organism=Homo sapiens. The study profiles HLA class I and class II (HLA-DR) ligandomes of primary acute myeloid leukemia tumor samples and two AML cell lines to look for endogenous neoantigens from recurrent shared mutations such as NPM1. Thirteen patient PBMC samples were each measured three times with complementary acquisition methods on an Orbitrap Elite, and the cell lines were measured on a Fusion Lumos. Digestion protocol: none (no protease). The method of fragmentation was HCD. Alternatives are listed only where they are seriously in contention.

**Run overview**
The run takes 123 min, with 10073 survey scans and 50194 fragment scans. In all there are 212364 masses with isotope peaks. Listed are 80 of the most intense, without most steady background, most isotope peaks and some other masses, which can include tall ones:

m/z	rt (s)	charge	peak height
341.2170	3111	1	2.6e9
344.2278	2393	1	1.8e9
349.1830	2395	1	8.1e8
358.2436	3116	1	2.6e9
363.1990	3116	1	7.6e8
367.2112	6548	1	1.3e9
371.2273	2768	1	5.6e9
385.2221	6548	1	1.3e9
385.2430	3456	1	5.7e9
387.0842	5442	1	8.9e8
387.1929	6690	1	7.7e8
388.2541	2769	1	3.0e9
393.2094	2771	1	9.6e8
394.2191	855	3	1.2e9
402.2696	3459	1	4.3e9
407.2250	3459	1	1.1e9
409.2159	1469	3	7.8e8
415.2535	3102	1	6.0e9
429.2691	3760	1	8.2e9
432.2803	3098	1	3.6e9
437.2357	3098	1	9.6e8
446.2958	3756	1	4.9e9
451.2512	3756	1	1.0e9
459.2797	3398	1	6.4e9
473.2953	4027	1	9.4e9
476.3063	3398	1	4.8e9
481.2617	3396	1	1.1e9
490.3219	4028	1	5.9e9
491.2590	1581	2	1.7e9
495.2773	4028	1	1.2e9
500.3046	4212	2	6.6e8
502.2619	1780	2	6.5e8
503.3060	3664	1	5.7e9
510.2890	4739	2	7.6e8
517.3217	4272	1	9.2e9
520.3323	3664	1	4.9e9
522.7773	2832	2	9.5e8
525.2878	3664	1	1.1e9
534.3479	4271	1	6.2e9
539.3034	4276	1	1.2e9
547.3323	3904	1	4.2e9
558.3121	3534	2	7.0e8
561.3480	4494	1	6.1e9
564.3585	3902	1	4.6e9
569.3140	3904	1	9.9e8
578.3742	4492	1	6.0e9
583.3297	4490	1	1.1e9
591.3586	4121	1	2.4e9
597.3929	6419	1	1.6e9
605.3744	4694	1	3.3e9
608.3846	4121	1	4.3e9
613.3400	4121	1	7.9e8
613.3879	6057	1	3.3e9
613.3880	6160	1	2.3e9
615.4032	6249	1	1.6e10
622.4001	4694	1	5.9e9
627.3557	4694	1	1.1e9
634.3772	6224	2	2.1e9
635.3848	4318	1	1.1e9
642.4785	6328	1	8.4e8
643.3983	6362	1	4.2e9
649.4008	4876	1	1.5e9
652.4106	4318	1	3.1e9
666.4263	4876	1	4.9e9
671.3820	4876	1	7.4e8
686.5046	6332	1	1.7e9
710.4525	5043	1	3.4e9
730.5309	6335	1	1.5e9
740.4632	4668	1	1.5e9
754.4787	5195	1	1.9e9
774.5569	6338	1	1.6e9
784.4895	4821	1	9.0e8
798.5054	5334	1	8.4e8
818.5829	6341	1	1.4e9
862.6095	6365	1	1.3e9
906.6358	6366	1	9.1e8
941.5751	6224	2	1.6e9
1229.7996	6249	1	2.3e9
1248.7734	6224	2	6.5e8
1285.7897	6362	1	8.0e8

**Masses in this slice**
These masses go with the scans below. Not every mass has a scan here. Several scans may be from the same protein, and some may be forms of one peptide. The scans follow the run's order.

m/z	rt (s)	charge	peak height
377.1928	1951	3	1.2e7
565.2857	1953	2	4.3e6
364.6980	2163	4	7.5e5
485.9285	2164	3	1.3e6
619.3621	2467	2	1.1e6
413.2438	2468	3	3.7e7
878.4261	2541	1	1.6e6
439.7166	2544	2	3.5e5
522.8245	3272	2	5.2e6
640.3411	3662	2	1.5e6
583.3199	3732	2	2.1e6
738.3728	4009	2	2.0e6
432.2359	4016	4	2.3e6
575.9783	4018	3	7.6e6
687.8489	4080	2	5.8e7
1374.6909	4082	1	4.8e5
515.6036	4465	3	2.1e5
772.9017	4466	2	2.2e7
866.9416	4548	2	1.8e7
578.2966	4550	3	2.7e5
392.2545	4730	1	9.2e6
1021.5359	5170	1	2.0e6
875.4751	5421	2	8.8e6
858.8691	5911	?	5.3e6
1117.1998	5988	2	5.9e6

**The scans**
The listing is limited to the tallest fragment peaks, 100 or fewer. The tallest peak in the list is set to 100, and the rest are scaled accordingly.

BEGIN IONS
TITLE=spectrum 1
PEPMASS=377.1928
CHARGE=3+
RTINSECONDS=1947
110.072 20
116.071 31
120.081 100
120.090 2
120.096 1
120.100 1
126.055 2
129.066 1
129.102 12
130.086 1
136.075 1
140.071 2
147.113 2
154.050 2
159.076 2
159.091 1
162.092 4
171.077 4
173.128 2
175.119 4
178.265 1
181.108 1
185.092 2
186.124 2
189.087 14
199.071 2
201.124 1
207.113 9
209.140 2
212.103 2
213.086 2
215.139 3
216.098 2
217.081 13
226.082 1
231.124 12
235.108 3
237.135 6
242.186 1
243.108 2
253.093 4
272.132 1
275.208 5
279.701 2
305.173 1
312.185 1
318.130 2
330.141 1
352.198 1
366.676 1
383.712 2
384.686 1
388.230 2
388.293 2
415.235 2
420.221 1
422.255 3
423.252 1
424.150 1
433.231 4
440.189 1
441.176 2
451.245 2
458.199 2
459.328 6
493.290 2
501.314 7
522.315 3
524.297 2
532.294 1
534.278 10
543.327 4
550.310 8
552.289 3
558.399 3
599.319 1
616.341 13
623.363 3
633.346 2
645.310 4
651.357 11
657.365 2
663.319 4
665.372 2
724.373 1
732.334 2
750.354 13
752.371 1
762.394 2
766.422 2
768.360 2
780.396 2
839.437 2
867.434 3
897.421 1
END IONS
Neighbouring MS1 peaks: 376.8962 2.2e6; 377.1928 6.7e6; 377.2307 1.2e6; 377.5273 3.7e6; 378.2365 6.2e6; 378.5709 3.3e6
Candidates:
- FSETGAGKHVP 0.95
Protein: Tubulin alpha-1A chain (TUBA1A, Q71U36) (or a close relative)
Fragment assignments: 120.081 (immonium F) | 116.071 (y1) | 110.072 (immonium H) | 207.113 (a2) | 235.108 (b2) | 215.139 (y2) | 766.422 (y8) | 665.372 (y7) | 383.712 (y8²⁺) | 318.130 (internal SET) | 352.198 (y3) | 897.421 (b9-H2O)

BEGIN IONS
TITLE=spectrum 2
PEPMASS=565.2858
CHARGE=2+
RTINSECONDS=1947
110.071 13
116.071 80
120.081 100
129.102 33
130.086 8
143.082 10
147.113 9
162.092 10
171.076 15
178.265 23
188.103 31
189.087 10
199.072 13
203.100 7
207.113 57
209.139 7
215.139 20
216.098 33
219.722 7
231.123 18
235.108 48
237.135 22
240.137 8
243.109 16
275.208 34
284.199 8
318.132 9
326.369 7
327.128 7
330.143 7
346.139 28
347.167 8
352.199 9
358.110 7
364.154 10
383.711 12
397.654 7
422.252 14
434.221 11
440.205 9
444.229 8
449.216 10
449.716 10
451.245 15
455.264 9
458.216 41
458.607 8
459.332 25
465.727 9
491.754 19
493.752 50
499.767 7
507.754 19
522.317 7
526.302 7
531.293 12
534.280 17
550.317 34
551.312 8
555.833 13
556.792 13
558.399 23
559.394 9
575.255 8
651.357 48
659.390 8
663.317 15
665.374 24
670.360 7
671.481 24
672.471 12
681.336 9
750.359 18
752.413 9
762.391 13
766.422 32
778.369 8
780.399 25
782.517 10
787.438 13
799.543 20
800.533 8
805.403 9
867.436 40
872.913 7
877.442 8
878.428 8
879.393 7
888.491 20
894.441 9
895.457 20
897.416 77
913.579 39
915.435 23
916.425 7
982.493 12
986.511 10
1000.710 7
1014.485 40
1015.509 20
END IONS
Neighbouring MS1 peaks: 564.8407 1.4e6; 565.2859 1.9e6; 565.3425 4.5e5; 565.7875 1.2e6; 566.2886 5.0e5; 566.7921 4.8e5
Same neutral mass as scan 1, at another charge and at about the same time. Recurring here: that scan's b2, y1, y2, y3, y7, y8 and y8²⁺.
Candidates:
- FSETGAGKHVP 0.99
Protein: Tubulin alpha-1A chain (TUBA1A, Q71U36) (or a close relative)
Fragment assignments: 120.081 (immonium F) | 116.071 (y1) | 897.416 (b9-H2O) | 207.113 (a2) | 235.108 (b2) | 458.216 (b9²⁺) | 1014.485 (b10) | 766.422 (y8) | 346.139 (b3-H2O) | 665.374 (y7) | 915.435 (b9) | 215.139 (y2) | 895.457 (y9) | 507.754 (b10²⁺) | 491.754 (y10²⁺) | 422.252 (internal GKHV) | 110.071 (immonium H) | 982.493 (y10) | 383.711 (y8²⁺) | 364.154 (b3) | 449.716 (b9-H2O²⁺+i) | 449.216 (b9-H2O²⁺) | 986.511 (a10) | 352.199 (y3) | 318.132 (internal SET) | 575.255 (b6-H2O) | 878.428 (y9-NH3) | 778.369 (b8) | 877.442 (y9-H2O)

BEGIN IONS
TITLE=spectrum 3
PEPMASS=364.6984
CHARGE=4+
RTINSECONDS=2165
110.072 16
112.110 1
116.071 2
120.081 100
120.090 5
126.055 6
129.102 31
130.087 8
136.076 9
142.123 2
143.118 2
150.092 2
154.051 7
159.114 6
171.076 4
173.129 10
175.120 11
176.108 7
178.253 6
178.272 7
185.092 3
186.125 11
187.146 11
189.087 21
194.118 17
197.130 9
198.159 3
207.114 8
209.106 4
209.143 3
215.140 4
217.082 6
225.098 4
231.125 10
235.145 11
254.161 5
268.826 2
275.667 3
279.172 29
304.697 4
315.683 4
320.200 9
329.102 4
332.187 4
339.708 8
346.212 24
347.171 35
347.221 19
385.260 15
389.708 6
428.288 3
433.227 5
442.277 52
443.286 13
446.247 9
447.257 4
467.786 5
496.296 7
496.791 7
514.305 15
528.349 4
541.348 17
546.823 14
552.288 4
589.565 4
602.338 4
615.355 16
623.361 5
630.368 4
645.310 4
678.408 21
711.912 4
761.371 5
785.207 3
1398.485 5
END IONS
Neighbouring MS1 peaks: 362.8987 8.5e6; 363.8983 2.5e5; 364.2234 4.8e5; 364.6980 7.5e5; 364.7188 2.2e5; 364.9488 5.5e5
Relative to scan 2, the neutral mass is about 326.21 Da heavier. Shifted by that mass, divided by the ion's charge: that scan's y1 to 442.277 (y4 here), y2 to 541.348 (y5 here), y3 to 678.408 (y6 here), y8²⁺ to 546.823 (y11²⁺ here).
Candidates:
- FSETGAGKHVPRAV 0.90
Protein: Tubulin alpha-1A chain (TUBA1A, Q71U36) (or a close relative)
Fragment assignments: 120.081 (immonium F) | 442.277 (y4) | 678.408 (y6) | 541.348 (y5) | 110.072 (immonium H) | 546.823 (y11²⁺) | 339.708 (y6²⁺) | 207.114 (a2) | 496.296 (y10²⁺) | 467.786 (y9²⁺) | 602.338 (y12-H2O²⁺)

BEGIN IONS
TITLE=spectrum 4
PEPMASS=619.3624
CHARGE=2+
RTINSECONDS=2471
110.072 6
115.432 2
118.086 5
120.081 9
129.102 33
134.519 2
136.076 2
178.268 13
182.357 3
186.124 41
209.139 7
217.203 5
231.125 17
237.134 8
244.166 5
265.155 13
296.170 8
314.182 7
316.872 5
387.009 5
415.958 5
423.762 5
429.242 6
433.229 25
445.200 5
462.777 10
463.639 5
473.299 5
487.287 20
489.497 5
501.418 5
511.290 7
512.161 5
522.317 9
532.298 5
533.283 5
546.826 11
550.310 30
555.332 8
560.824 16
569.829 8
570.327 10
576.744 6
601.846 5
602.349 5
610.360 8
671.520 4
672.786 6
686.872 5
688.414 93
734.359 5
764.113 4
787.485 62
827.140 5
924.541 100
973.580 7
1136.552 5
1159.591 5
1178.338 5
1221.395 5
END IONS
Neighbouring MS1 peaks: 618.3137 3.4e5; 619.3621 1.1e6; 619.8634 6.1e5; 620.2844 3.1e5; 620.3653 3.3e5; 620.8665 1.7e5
Candidates:
- GAGKHVPRAVFV 0.99
Protein: Tubulin alpha-1A chain (TUBA1A, Q71U36) (or a close relative)
Fragment assignments: 924.541 (y8) | 688.414 (y6) | 787.485 (y7) | 186.124 (internal GK) | 550.310 (b6) | 433.229 (b5-H2O) | 487.287 (b10²⁺) | 560.824 (b11²⁺) | 265.155 (y2) | 462.777 (y8²⁺) | 522.317 (a6) | 120.081 (immonium F) | 555.332 (y10²⁺) | 296.170 (b4-H2O) | 237.134 (internal HV) | 610.360 (p-H2O²⁺) | 314.182 (b4) | 209.139 (internal HV-CO) | 429.242 (b9-NH3²⁺) | 110.072 (immonium H) | 532.298 (b6-H2O) | 118.086 (y1) | 533.283 (b6-NH3)

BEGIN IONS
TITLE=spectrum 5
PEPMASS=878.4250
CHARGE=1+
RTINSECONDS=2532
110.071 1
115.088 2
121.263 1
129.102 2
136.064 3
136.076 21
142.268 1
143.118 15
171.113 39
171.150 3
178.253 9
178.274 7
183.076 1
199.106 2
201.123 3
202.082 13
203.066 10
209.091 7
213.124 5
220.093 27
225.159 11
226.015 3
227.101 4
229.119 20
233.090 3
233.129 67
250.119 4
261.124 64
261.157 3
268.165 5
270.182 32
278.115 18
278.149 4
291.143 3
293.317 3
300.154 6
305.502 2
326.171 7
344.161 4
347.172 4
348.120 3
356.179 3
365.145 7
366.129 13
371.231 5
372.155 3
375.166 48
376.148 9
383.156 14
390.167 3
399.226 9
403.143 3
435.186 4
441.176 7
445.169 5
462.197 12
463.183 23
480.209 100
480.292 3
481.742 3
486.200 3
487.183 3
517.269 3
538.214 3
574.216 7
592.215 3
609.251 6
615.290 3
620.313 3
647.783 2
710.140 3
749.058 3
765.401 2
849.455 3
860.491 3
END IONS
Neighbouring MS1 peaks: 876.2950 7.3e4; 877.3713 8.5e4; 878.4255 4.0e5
Candidates:
- AVVEPYNS 0.98
Protein: Tubulin alpha-1A chain (TUBA1A, Q71U36) (or a close relative)
Fragment assignments: 480.209 (y4) | 375.166 (internal PYN) | 171.113 (b2) | 270.182 (b3) | 220.093 (y2) | 463.183 (y4-NH3) | 136.076 (immonium Y) | 143.118 (a2) | 383.156 (y3) | 202.082 (y2-H2O) | 462.197 (y4-H2O) | 399.226 (b4) | 326.171 (internal VEP) | 365.145 (y3-H2O) | 609.251 (y5) | 371.231 (a4) | 372.155 (internal EPY-H2O) | 390.167 (internal EPY)

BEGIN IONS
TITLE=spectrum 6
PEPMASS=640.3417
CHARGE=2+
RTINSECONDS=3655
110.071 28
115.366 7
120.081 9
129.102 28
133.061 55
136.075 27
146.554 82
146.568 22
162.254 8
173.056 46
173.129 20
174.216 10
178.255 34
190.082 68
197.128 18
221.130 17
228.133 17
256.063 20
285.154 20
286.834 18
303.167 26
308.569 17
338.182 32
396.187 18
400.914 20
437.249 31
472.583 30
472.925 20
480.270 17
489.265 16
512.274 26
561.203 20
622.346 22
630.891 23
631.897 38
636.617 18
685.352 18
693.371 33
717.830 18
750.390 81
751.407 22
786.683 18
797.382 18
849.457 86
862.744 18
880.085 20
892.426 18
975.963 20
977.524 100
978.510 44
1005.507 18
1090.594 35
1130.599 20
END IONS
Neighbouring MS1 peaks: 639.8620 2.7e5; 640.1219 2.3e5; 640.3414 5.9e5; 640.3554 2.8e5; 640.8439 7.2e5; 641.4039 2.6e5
Candidates:
- SIHVGQAGVQIGN 0.99
Protein: Tubulin alpha-1A chain (TUBA1A, Q71U36) (or a close relative)
Fragment assignments: 977.524 (b10) | 849.457 (b9) | 750.390 (b8) | 190.082 (y2) | 133.061 (y1) | 173.056 (y2-NH3) | 1090.594 (b11) | 693.371 (b7) | 338.182 (b3) | 437.249 (b4) | 110.071 (immonium H) | 303.167 (y3) | 285.154 (y3-H2O) | 1130.599 (b12-NH3) | 173.129 (a2) | 228.133 (internal VQ) | 489.265 (b10²⁺)

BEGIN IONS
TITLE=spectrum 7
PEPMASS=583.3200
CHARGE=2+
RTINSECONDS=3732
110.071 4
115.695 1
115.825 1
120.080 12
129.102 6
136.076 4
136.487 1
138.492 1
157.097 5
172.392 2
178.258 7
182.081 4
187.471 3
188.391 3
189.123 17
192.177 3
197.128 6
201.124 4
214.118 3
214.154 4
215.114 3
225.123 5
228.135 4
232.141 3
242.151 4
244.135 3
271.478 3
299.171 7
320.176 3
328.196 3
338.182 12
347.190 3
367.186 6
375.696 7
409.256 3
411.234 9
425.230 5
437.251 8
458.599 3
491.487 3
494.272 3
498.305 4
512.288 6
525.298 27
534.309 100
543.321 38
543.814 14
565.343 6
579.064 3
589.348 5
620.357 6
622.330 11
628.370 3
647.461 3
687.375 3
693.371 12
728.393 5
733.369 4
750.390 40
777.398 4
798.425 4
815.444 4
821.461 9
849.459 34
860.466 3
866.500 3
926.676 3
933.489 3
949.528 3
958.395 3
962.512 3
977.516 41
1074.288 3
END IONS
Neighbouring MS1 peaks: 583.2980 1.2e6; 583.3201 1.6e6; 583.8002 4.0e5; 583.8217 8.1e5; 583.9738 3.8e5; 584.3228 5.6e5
Relative to scan 6, this peptide measures about 114.04 Da lighter. The peaks in common include that scan's b3, b4, b7, b8, b9 and b10. Moved by the same mass: scan 6's y3 to 189.123 (y2 here).
Candidates:
- SIHVGQAGVQIG 0.99
Protein: Tubulin alpha-1A chain (TUBA1A, Q71U36) (or a close relative)
Fragment assignments: 977.516 (b10) | 750.390 (b8) | 849.459 (b9) | 189.123 (y2) | 693.371 (b7) | 338.182 (b3) | 622.330 (b6) | 821.461 (a9) | 437.251 (b4) | 375.696 (b8²⁺) | 299.171 (y3-H2O) | 367.186 (b8-NH3²⁺) | 425.230 (b9²⁺) | 228.135 (internal AGV) | 110.071 (immonium H) | 201.124 (b2) | 733.369 (b8-NH3) | 949.528 (a10) | 494.272 (b5) | 409.256 (a4) | 347.190 (b7²⁺)

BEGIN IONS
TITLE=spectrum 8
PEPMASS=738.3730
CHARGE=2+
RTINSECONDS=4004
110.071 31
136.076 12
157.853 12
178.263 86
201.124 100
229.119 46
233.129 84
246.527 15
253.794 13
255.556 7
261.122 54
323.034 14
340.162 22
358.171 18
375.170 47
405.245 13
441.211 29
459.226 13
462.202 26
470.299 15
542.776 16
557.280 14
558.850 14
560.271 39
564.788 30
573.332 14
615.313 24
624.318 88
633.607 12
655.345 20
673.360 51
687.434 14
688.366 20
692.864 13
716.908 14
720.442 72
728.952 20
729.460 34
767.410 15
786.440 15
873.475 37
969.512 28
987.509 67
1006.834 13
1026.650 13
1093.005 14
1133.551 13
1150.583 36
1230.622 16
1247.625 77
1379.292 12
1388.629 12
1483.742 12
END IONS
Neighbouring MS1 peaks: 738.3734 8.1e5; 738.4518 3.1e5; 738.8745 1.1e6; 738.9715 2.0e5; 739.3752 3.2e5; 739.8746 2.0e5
Candidates:
- VEPYNSILTTHTT 0.99
Protein: Tubulin alpha-1A chain (TUBA1A, Q71U36) (or a close relative)
Fragment assignments: 201.124 (a2) | 624.318 (y11²⁺) | 233.129 (internal PY-CO) | 1247.625 (y11) | 987.509 (y9) | 261.122 (internal PY) | 673.360 (y6) | 375.170 (internal PYN) | 229.119 (b2) | 560.271 (y5) | 873.475 (y8) | 1150.583 (y10) | 110.071 (immonium H) | 441.211 (y4-H2O) | 969.512 (y9-H2O) | 462.202 (internal PYNS) | 615.313 (y11-H2O²⁺) | 340.162 (y3-H2O) | 655.345 (y6-H2O) | 688.366 (internal PYNSIL) | 358.171 (y3) | 1230.622 (y11-NH3) | 786.440 (y7) | 459.226 (y4) | 1133.551 (y10-NH3) | 136.076 (immonium Y)

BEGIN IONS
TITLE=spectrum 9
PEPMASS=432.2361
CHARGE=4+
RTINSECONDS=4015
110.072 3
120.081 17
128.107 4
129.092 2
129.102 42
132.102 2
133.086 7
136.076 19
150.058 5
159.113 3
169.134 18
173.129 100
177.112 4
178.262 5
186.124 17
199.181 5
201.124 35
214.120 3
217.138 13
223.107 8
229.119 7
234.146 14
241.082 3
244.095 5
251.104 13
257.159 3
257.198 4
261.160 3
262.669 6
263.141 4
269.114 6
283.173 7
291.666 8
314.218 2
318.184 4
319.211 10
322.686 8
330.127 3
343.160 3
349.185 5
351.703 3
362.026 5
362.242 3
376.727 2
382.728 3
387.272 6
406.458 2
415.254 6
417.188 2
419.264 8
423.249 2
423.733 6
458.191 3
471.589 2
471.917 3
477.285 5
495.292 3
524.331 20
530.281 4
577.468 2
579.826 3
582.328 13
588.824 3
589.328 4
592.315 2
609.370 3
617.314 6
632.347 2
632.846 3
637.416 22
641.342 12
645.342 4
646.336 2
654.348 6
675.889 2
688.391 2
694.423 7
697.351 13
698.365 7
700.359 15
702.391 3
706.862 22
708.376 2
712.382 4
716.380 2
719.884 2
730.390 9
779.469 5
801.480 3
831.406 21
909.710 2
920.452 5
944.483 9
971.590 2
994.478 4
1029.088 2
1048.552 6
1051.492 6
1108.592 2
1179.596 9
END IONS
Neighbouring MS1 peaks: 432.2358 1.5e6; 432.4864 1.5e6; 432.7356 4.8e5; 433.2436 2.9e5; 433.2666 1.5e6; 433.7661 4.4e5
Candidates:
- SLLMERLSVDYGKKS 0.99
Protein: Tubulin alpha-1A chain (TUBA1A, Q71U36) (or a close relative)
Fragment assignments: 173.129 (a2) | 201.124 (b2) | 706.862 (y12²⁺) | 136.076 (immonium Y) | 234.146 (y2) | 582.328 (y5) | 697.351 (y6) | 641.342 (y11²⁺) | 730.390 (b6) | 291.666 (y5²⁺) | 419.264 (y4) | 654.348 (b11²⁺) | 349.185 (y6²⁺) | 477.285 (internal YGKK) | 530.281 (internal LMER) | 645.342 (b11-H2O²⁺) | 712.382 (b6-H2O) | 362.242 (y3) | 632.846 (y11-H2O²⁺+i) | 314.218 (internal GKK) | 632.347 (y11-H2O²⁺)

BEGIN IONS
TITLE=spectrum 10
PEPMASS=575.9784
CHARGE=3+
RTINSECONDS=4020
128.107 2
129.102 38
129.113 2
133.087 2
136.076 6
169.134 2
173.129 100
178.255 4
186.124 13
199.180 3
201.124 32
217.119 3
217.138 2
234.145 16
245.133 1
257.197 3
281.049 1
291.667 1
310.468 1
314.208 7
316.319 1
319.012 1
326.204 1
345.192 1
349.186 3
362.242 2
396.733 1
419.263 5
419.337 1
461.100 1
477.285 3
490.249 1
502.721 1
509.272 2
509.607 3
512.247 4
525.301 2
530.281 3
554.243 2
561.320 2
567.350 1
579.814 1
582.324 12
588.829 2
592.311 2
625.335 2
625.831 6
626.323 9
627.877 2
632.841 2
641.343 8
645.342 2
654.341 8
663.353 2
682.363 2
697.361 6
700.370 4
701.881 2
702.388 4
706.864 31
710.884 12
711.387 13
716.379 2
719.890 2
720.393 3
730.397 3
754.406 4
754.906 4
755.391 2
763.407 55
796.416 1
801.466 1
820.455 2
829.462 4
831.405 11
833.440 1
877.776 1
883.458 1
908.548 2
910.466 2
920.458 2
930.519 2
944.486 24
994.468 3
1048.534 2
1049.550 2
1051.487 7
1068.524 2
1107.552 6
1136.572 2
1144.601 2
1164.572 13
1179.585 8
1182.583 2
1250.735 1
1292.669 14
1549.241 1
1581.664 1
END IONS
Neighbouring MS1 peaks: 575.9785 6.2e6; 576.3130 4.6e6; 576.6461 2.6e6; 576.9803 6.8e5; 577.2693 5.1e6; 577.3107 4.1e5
The same neutral mass as scan 9, at another charge and at about the same time. Shared peaks include that scan's y2, y3, y4, y5, y5²⁺, y6, y11²⁺ and y12²⁺.
Candidates:
- SLLMERLSVDYGKKS 0.99
Protein: Tubulin alpha-1A chain (TUBA1A, Q71U36) (or a close relative)
Fragment assignments: 173.129 (a2) | 763.407 (y13²⁺) | 201.124 (b2) | 706.864 (y12²⁺) | 234.145 (y2) | 186.124 (internal GK) | 582.324 (y5) | 641.343 (y11²⁺) | 654.341 (b11²⁺) | 314.208 (b3) | 697.361 (y6) | 136.076 (immonium Y) | 419.263 (y4) | 754.906 (y13-NH3²⁺) | 754.406 (y13-H2O²⁺) | 257.197 (internal KK) | 730.397 (b6) | 477.285 (internal YGKK) | 509.607 (y13³⁺+i) | 349.186 (internal YGK) | 217.119 (y2-NH3) | 509.272 (y13³⁺) | 362.242 (y3) | 217.138 (internal LM-CO) | 1144.601 (b10) | 645.342 (b11-H2O²⁺) | 129.113 (immonium R) | 632.841 (y11-NH3²⁺) | 930.519 (b8) | 883.458 (y8) | 245.133 (internal LM) | 291.667 (y5²⁺) | 490.249 (y9-NH3²⁺) | 796.416 (y7)

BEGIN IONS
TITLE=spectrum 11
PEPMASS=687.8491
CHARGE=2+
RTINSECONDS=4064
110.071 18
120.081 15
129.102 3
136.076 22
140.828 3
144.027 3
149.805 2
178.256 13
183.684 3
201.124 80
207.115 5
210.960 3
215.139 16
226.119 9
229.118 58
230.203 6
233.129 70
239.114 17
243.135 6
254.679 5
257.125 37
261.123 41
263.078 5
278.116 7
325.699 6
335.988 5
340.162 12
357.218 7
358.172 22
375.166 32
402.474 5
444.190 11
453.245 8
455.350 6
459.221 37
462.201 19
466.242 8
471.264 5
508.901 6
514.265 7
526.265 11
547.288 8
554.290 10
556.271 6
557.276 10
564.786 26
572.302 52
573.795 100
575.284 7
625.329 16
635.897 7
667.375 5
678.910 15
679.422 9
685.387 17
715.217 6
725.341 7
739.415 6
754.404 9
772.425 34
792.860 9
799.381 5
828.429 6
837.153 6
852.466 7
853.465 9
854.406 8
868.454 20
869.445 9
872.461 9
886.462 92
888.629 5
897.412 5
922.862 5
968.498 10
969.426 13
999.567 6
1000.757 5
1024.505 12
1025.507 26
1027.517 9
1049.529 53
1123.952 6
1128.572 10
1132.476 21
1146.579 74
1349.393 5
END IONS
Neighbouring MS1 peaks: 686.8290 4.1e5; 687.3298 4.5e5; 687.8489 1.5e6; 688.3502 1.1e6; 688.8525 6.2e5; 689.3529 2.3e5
Compared with scan 8, the neutral mass is about 101.05 Da lighter. The peaks in common include that scan's b2. Shifted by that mass: scan 8's y3 to 257.125 (y2 here), y4 to 358.172 (y3 here), y5 to 459.221 (y4 here), y6 to 572.302 (y5 here), y7 to 685.387 (y6 here).
Candidates:
- VEPYNSILTTHT 0.99
Protein: Tubulin alpha-1A chain (TUBA1A, Q71U36) (or a close relative)
Fragment assignments: 573.795 (y10²⁺) | 886.462 (y8) | 201.124 (a2) | 1146.579 (y10) | 233.129 (internal PY-CO) | 229.118 (b2) | 1049.529 (y9) | 572.302 (y5) | 261.123 (internal PY) | 257.125 (y2) | 459.221 (y4) | 772.425 (y7) | 375.166 (internal PYN) | 564.786 (y10-H2O²⁺) | 136.076 (immonium Y) | 358.172 (y3) | 868.454 (y8-H2O) | 462.201 (internal PYNS) | 110.071 (immonium H) | 239.114 (y2-H2O) | 685.387 (y6) | 215.139 (internal LT) | 340.162 (y3-H2O) | 1128.572 (y10-H2O) | 554.290 (y5-H2O) | 754.404 (y7-H2O) | 453.245 (internal LTTH) | 575.284 (internal PYNSI) | 278.116 (internal YN) | 667.375 (y6-H2O)

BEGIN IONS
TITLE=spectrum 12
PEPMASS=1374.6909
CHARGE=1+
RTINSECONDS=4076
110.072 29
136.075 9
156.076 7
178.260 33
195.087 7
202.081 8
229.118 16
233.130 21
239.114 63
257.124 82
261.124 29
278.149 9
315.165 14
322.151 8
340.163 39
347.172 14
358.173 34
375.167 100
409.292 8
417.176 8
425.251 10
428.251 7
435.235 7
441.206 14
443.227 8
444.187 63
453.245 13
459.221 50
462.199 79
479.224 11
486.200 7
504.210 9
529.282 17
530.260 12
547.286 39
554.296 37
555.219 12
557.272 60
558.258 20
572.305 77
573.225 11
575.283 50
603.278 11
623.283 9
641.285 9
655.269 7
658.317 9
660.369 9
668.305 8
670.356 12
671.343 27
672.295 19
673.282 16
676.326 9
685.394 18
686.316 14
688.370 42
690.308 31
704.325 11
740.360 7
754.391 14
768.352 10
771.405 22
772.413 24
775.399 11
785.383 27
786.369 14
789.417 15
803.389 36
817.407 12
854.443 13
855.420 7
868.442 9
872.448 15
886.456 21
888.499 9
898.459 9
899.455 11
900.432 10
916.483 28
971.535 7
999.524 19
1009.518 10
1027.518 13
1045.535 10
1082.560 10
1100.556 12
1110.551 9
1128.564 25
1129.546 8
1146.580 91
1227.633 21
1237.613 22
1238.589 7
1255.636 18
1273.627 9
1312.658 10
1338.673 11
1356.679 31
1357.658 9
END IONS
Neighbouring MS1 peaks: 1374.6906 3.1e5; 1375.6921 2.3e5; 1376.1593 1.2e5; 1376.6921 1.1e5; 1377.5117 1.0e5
Same neutral mass as scan 11, in a different charge state and at about the same time. Recurring here: that scan's y2, y3, y4, y5, y6, y7, y8 and y10.
Candidates:
- VEPYNSILTTHT 0.99
Protein: Tubulin alpha-1A chain (TUBA1A, Q71U36) (or a close relative)
Fragment assignments: 375.167 (internal PYN) | 1146.580 (y10) | 257.124 (y2) | 462.199 (internal PYNS) | 572.305 (y5) | 239.114 (y2-H2O) | 459.221 (y4) | 575.283 (a5) | 688.370 (internal PYNSIL) | 340.163 (y3-H2O) | 803.389 (b7) | 358.173 (y3) | 690.308 (b6) | 1356.679 (p-H2O) | 110.072 (immonium H) | 916.483 (b8) | 785.383 (b7-H2O) | 1128.564 (y10-H2O) | 772.413 (y7) | 1237.613 (b11-H2O) | 886.456 (y8) | 1227.633 (a11) | 672.295 (b6-H2O) | 999.524 (b9-H2O) | 685.394 (y6) | 1255.636 (b11) | 673.282 (b6-NH3) | 229.118 (b2) | 441.206 (y4-H2O) | 315.165 (internal NSI) | 786.369 (b7-NH3) | 453.245 (internal LTTH) | 1100.556 (b10-H2O) | 899.455 (b8-NH3) | 775.399 (a7) | 603.278 (b5) | 1357.658 (p-NH3) | 136.075 (immonium Y) | 868.442 (y8-H2O) | 504.210 (internal EPYN) | 898.459 (b8-H2O) | 1129.546 (y10-NH3) | 1238.589 (b11-NH3) | 428.251 (internal NSIL)

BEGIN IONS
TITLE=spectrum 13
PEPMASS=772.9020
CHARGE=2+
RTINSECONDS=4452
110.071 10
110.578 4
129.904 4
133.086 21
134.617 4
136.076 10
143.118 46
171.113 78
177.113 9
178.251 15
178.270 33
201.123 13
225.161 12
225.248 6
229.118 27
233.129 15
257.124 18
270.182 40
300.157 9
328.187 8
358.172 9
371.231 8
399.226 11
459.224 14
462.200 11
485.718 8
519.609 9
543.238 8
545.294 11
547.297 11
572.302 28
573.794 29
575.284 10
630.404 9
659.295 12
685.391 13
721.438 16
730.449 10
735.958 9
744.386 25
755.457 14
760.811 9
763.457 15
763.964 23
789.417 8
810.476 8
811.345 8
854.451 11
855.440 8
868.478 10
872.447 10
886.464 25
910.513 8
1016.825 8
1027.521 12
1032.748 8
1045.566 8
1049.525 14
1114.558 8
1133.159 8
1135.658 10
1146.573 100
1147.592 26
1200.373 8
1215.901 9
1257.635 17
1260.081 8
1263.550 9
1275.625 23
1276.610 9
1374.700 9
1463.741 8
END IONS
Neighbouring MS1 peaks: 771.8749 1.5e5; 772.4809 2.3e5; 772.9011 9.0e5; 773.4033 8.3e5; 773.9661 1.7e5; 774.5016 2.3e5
Against scan 11, this peptide measures about 170.11 Da heavier. Shared peaks include that scan's y3, y4, y5, y6, y8, y9, y10 and y10²⁺. Moved by the same mass: scan 11's b2 to 399.226 (b4 here).
Candidates:
- AVVEPYNSILTTHT 0.99
Protein: Tubulin alpha-1A chain (TUBA1A, Q71U36) (or a close relative)
Fragment assignments: 1146.573 (y10) | 171.113 (b2) | 143.118 (a2) | 270.182 (b3) | 573.794 (y10²⁺) | 572.302 (y5) | 229.118 (internal VE) | 886.464 (y8) | 1275.625 (y11) | 257.124 (y2) | 1257.635 (y11-H2O) | 1049.525 (y9) | 459.224 (y4) | 201.123 (internal SI) | 685.391 (y6) | 399.226 (b4) | 462.200 (internal PYNS) | 136.076 (immonium Y) | 575.284 (internal PYNSI) | 110.071 (immonium H) | 1374.700 (y12) | 358.172 (y3) | 371.231 (a4) | 328.187 (internal VVE)

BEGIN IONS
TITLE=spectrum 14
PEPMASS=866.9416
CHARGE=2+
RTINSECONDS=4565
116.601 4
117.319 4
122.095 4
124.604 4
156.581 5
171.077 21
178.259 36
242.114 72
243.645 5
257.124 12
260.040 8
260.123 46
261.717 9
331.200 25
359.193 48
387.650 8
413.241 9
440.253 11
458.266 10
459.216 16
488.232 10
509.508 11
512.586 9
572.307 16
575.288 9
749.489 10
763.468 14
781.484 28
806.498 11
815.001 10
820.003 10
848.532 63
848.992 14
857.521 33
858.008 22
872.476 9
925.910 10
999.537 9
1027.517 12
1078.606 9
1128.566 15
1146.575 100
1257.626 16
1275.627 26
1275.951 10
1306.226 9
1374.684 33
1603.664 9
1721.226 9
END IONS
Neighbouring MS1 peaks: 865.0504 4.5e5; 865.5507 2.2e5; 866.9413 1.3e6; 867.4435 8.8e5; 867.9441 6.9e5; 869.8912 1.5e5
Relative to scan 13, this peptide measures about 188.08 Da heavier. Shared peaks include that scan's y2, y4, y5, y10, y11 and y12. Shifted by that mass: that scan's b2 to 359.193 (b4 here), b3 to 458.266 (b5 here).
Candidates:
- STAVVEPYNSILTTHT 0.90
Protein: Tubulin alpha-1A chain (TUBA1A, Q71U36) (or a close relative)
Fragment assignments: 1146.575 (y10) | 242.114 (b3-H2O) | 359.193 (b4) | 260.123 (b3) | 1374.684 (y12) | 1275.627 (y11) | 331.200 (a4) | 171.077 (b2-H2O) | 1257.626 (b12-NH3) | 459.216 (y4) | 572.307 (y5) | 1128.566 (y10-H2O) | 257.124 (y2) | 440.253 (b5-H2O) | 458.266 (b5)

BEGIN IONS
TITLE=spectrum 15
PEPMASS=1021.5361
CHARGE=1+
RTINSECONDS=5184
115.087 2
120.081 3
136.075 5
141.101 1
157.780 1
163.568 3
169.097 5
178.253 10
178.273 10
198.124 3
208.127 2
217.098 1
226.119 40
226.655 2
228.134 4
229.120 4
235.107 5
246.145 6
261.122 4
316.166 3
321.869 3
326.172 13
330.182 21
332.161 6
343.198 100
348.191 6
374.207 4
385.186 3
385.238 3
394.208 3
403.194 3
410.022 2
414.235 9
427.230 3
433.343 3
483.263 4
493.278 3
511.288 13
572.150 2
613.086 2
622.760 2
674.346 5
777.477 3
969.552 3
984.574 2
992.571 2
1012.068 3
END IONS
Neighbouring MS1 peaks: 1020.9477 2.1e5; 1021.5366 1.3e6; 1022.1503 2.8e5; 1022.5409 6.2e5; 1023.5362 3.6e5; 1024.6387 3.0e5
Candidates:
- FSIYPAPQV 0.99
Protein: Tubulin alpha-1A chain (TUBA1A, Q71U36) (or a close relative)
Fragment assignments: 343.198 (y3) | 226.119 (internal PQ) | 511.288 (y5) | 414.235 (y4) | 246.145 (y2) | 332.161 (internal YPA) | 348.191 (b3) | 169.097 (internal PA) | 674.346 (y6) | 136.075 (immonium Y) | 235.107 (b2) | 261.122 (internal YP) | 228.134 (y2-H2O) | 374.207 (internal IYP) | 198.124 (internal PQ-CO) | 394.208 (internal PAPQ) | 120.081 (immonium F) | 141.101 (internal PA-CO)

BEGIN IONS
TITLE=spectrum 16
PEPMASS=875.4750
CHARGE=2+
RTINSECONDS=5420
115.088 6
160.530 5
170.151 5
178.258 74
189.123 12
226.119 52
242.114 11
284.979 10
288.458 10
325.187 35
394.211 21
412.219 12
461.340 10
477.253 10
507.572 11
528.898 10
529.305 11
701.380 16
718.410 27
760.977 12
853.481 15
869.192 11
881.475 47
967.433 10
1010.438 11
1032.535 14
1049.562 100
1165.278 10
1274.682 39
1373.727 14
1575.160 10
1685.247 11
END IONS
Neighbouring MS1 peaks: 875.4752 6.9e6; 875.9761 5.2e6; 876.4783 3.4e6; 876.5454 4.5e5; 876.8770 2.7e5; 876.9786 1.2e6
Candidates:
- KLEFSIYPAPQVSTAV 0.90
Protein: Tubulin alpha-1A chain (TUBA1A, Q71U36) (or a close relative)
Fragment assignments: 1049.562 (b9) | 226.119 (internal PQ) | 881.475 (b7) | 1274.682 (b11) | 325.187 (internal PQV) | 718.410 (b6) | 701.380 (y7) | 853.481 (a7) | 1032.535 (y10) | 412.219 (internal PQVS) | 189.123 (y2)

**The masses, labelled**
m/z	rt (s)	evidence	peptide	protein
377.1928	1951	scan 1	FSETGAGKHVP	TUBA1A (or a close relative)
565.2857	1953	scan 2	FSETGAGKHVP	TUBA1A (or a close relative)
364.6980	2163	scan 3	FSETGAGKHVPRAV	TUBA1A (or a close relative)
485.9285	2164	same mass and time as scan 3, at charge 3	FSETGAGKHVPRAV	TUBA1A (or a close relative)
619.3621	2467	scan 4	GAGKHVPRAVFV	TUBA1A (or a close relative)
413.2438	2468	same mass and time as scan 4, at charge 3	GAGKHVPRAVFV	TUBA1A (or a close relative)
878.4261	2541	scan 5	AVVEPYNS	TUBA1A (or a close relative)
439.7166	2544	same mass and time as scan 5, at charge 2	AVVEPYNS	TUBA1A (or a close relative)
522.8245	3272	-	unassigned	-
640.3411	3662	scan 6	SIHVGQAGVQIGN	TUBA1A (or a close relative)
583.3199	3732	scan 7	SIHVGQAGVQIG	TUBA1A (or a close relative)
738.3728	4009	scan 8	VEPYNSILTTHTT	TUBA1A (or a close relative)
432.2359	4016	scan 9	SLLMERLSVDYGKKS	TUBA1A (or a close relative)
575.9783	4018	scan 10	SLLMERLSVDYGKKS	TUBA1A (or a close relative)
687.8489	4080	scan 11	VEPYNSILTTHT	TUBA1A (or a close relative)
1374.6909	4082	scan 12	VEPYNSILTTHT	TUBA1A (or a close relative)
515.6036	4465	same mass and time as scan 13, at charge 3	AVVEPYNSILTTHT	TUBA1A (or a close relative)
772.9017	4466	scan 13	AVVEPYNSILTTHT	TUBA1A (or a close relative)
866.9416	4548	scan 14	STAVVEPYNSILTTHT	TUBA1A (or a close relative)
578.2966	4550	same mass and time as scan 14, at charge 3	STAVVEPYNSILTTHT	TUBA1A (or a close relative)
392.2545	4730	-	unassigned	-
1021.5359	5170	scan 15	FSIYPAPQV	TUBA1A (or a close relative)
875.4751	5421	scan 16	KLEFSIYPAPQVSTAV	TUBA1A (or a close relative)
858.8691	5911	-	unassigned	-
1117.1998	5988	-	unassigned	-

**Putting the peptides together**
- Scans 1, 2, 3, 4, 5, 6, 7, 8, 9, 10, 11, 12, 13, 14, 15 and 16: 13 peptides of Tubulin alpha-1A chain (TUBA1A, Q71U36). These scans cover residues 6-18, 53-68 and 151-194 of its 451 residues. Each could also come from a close relative.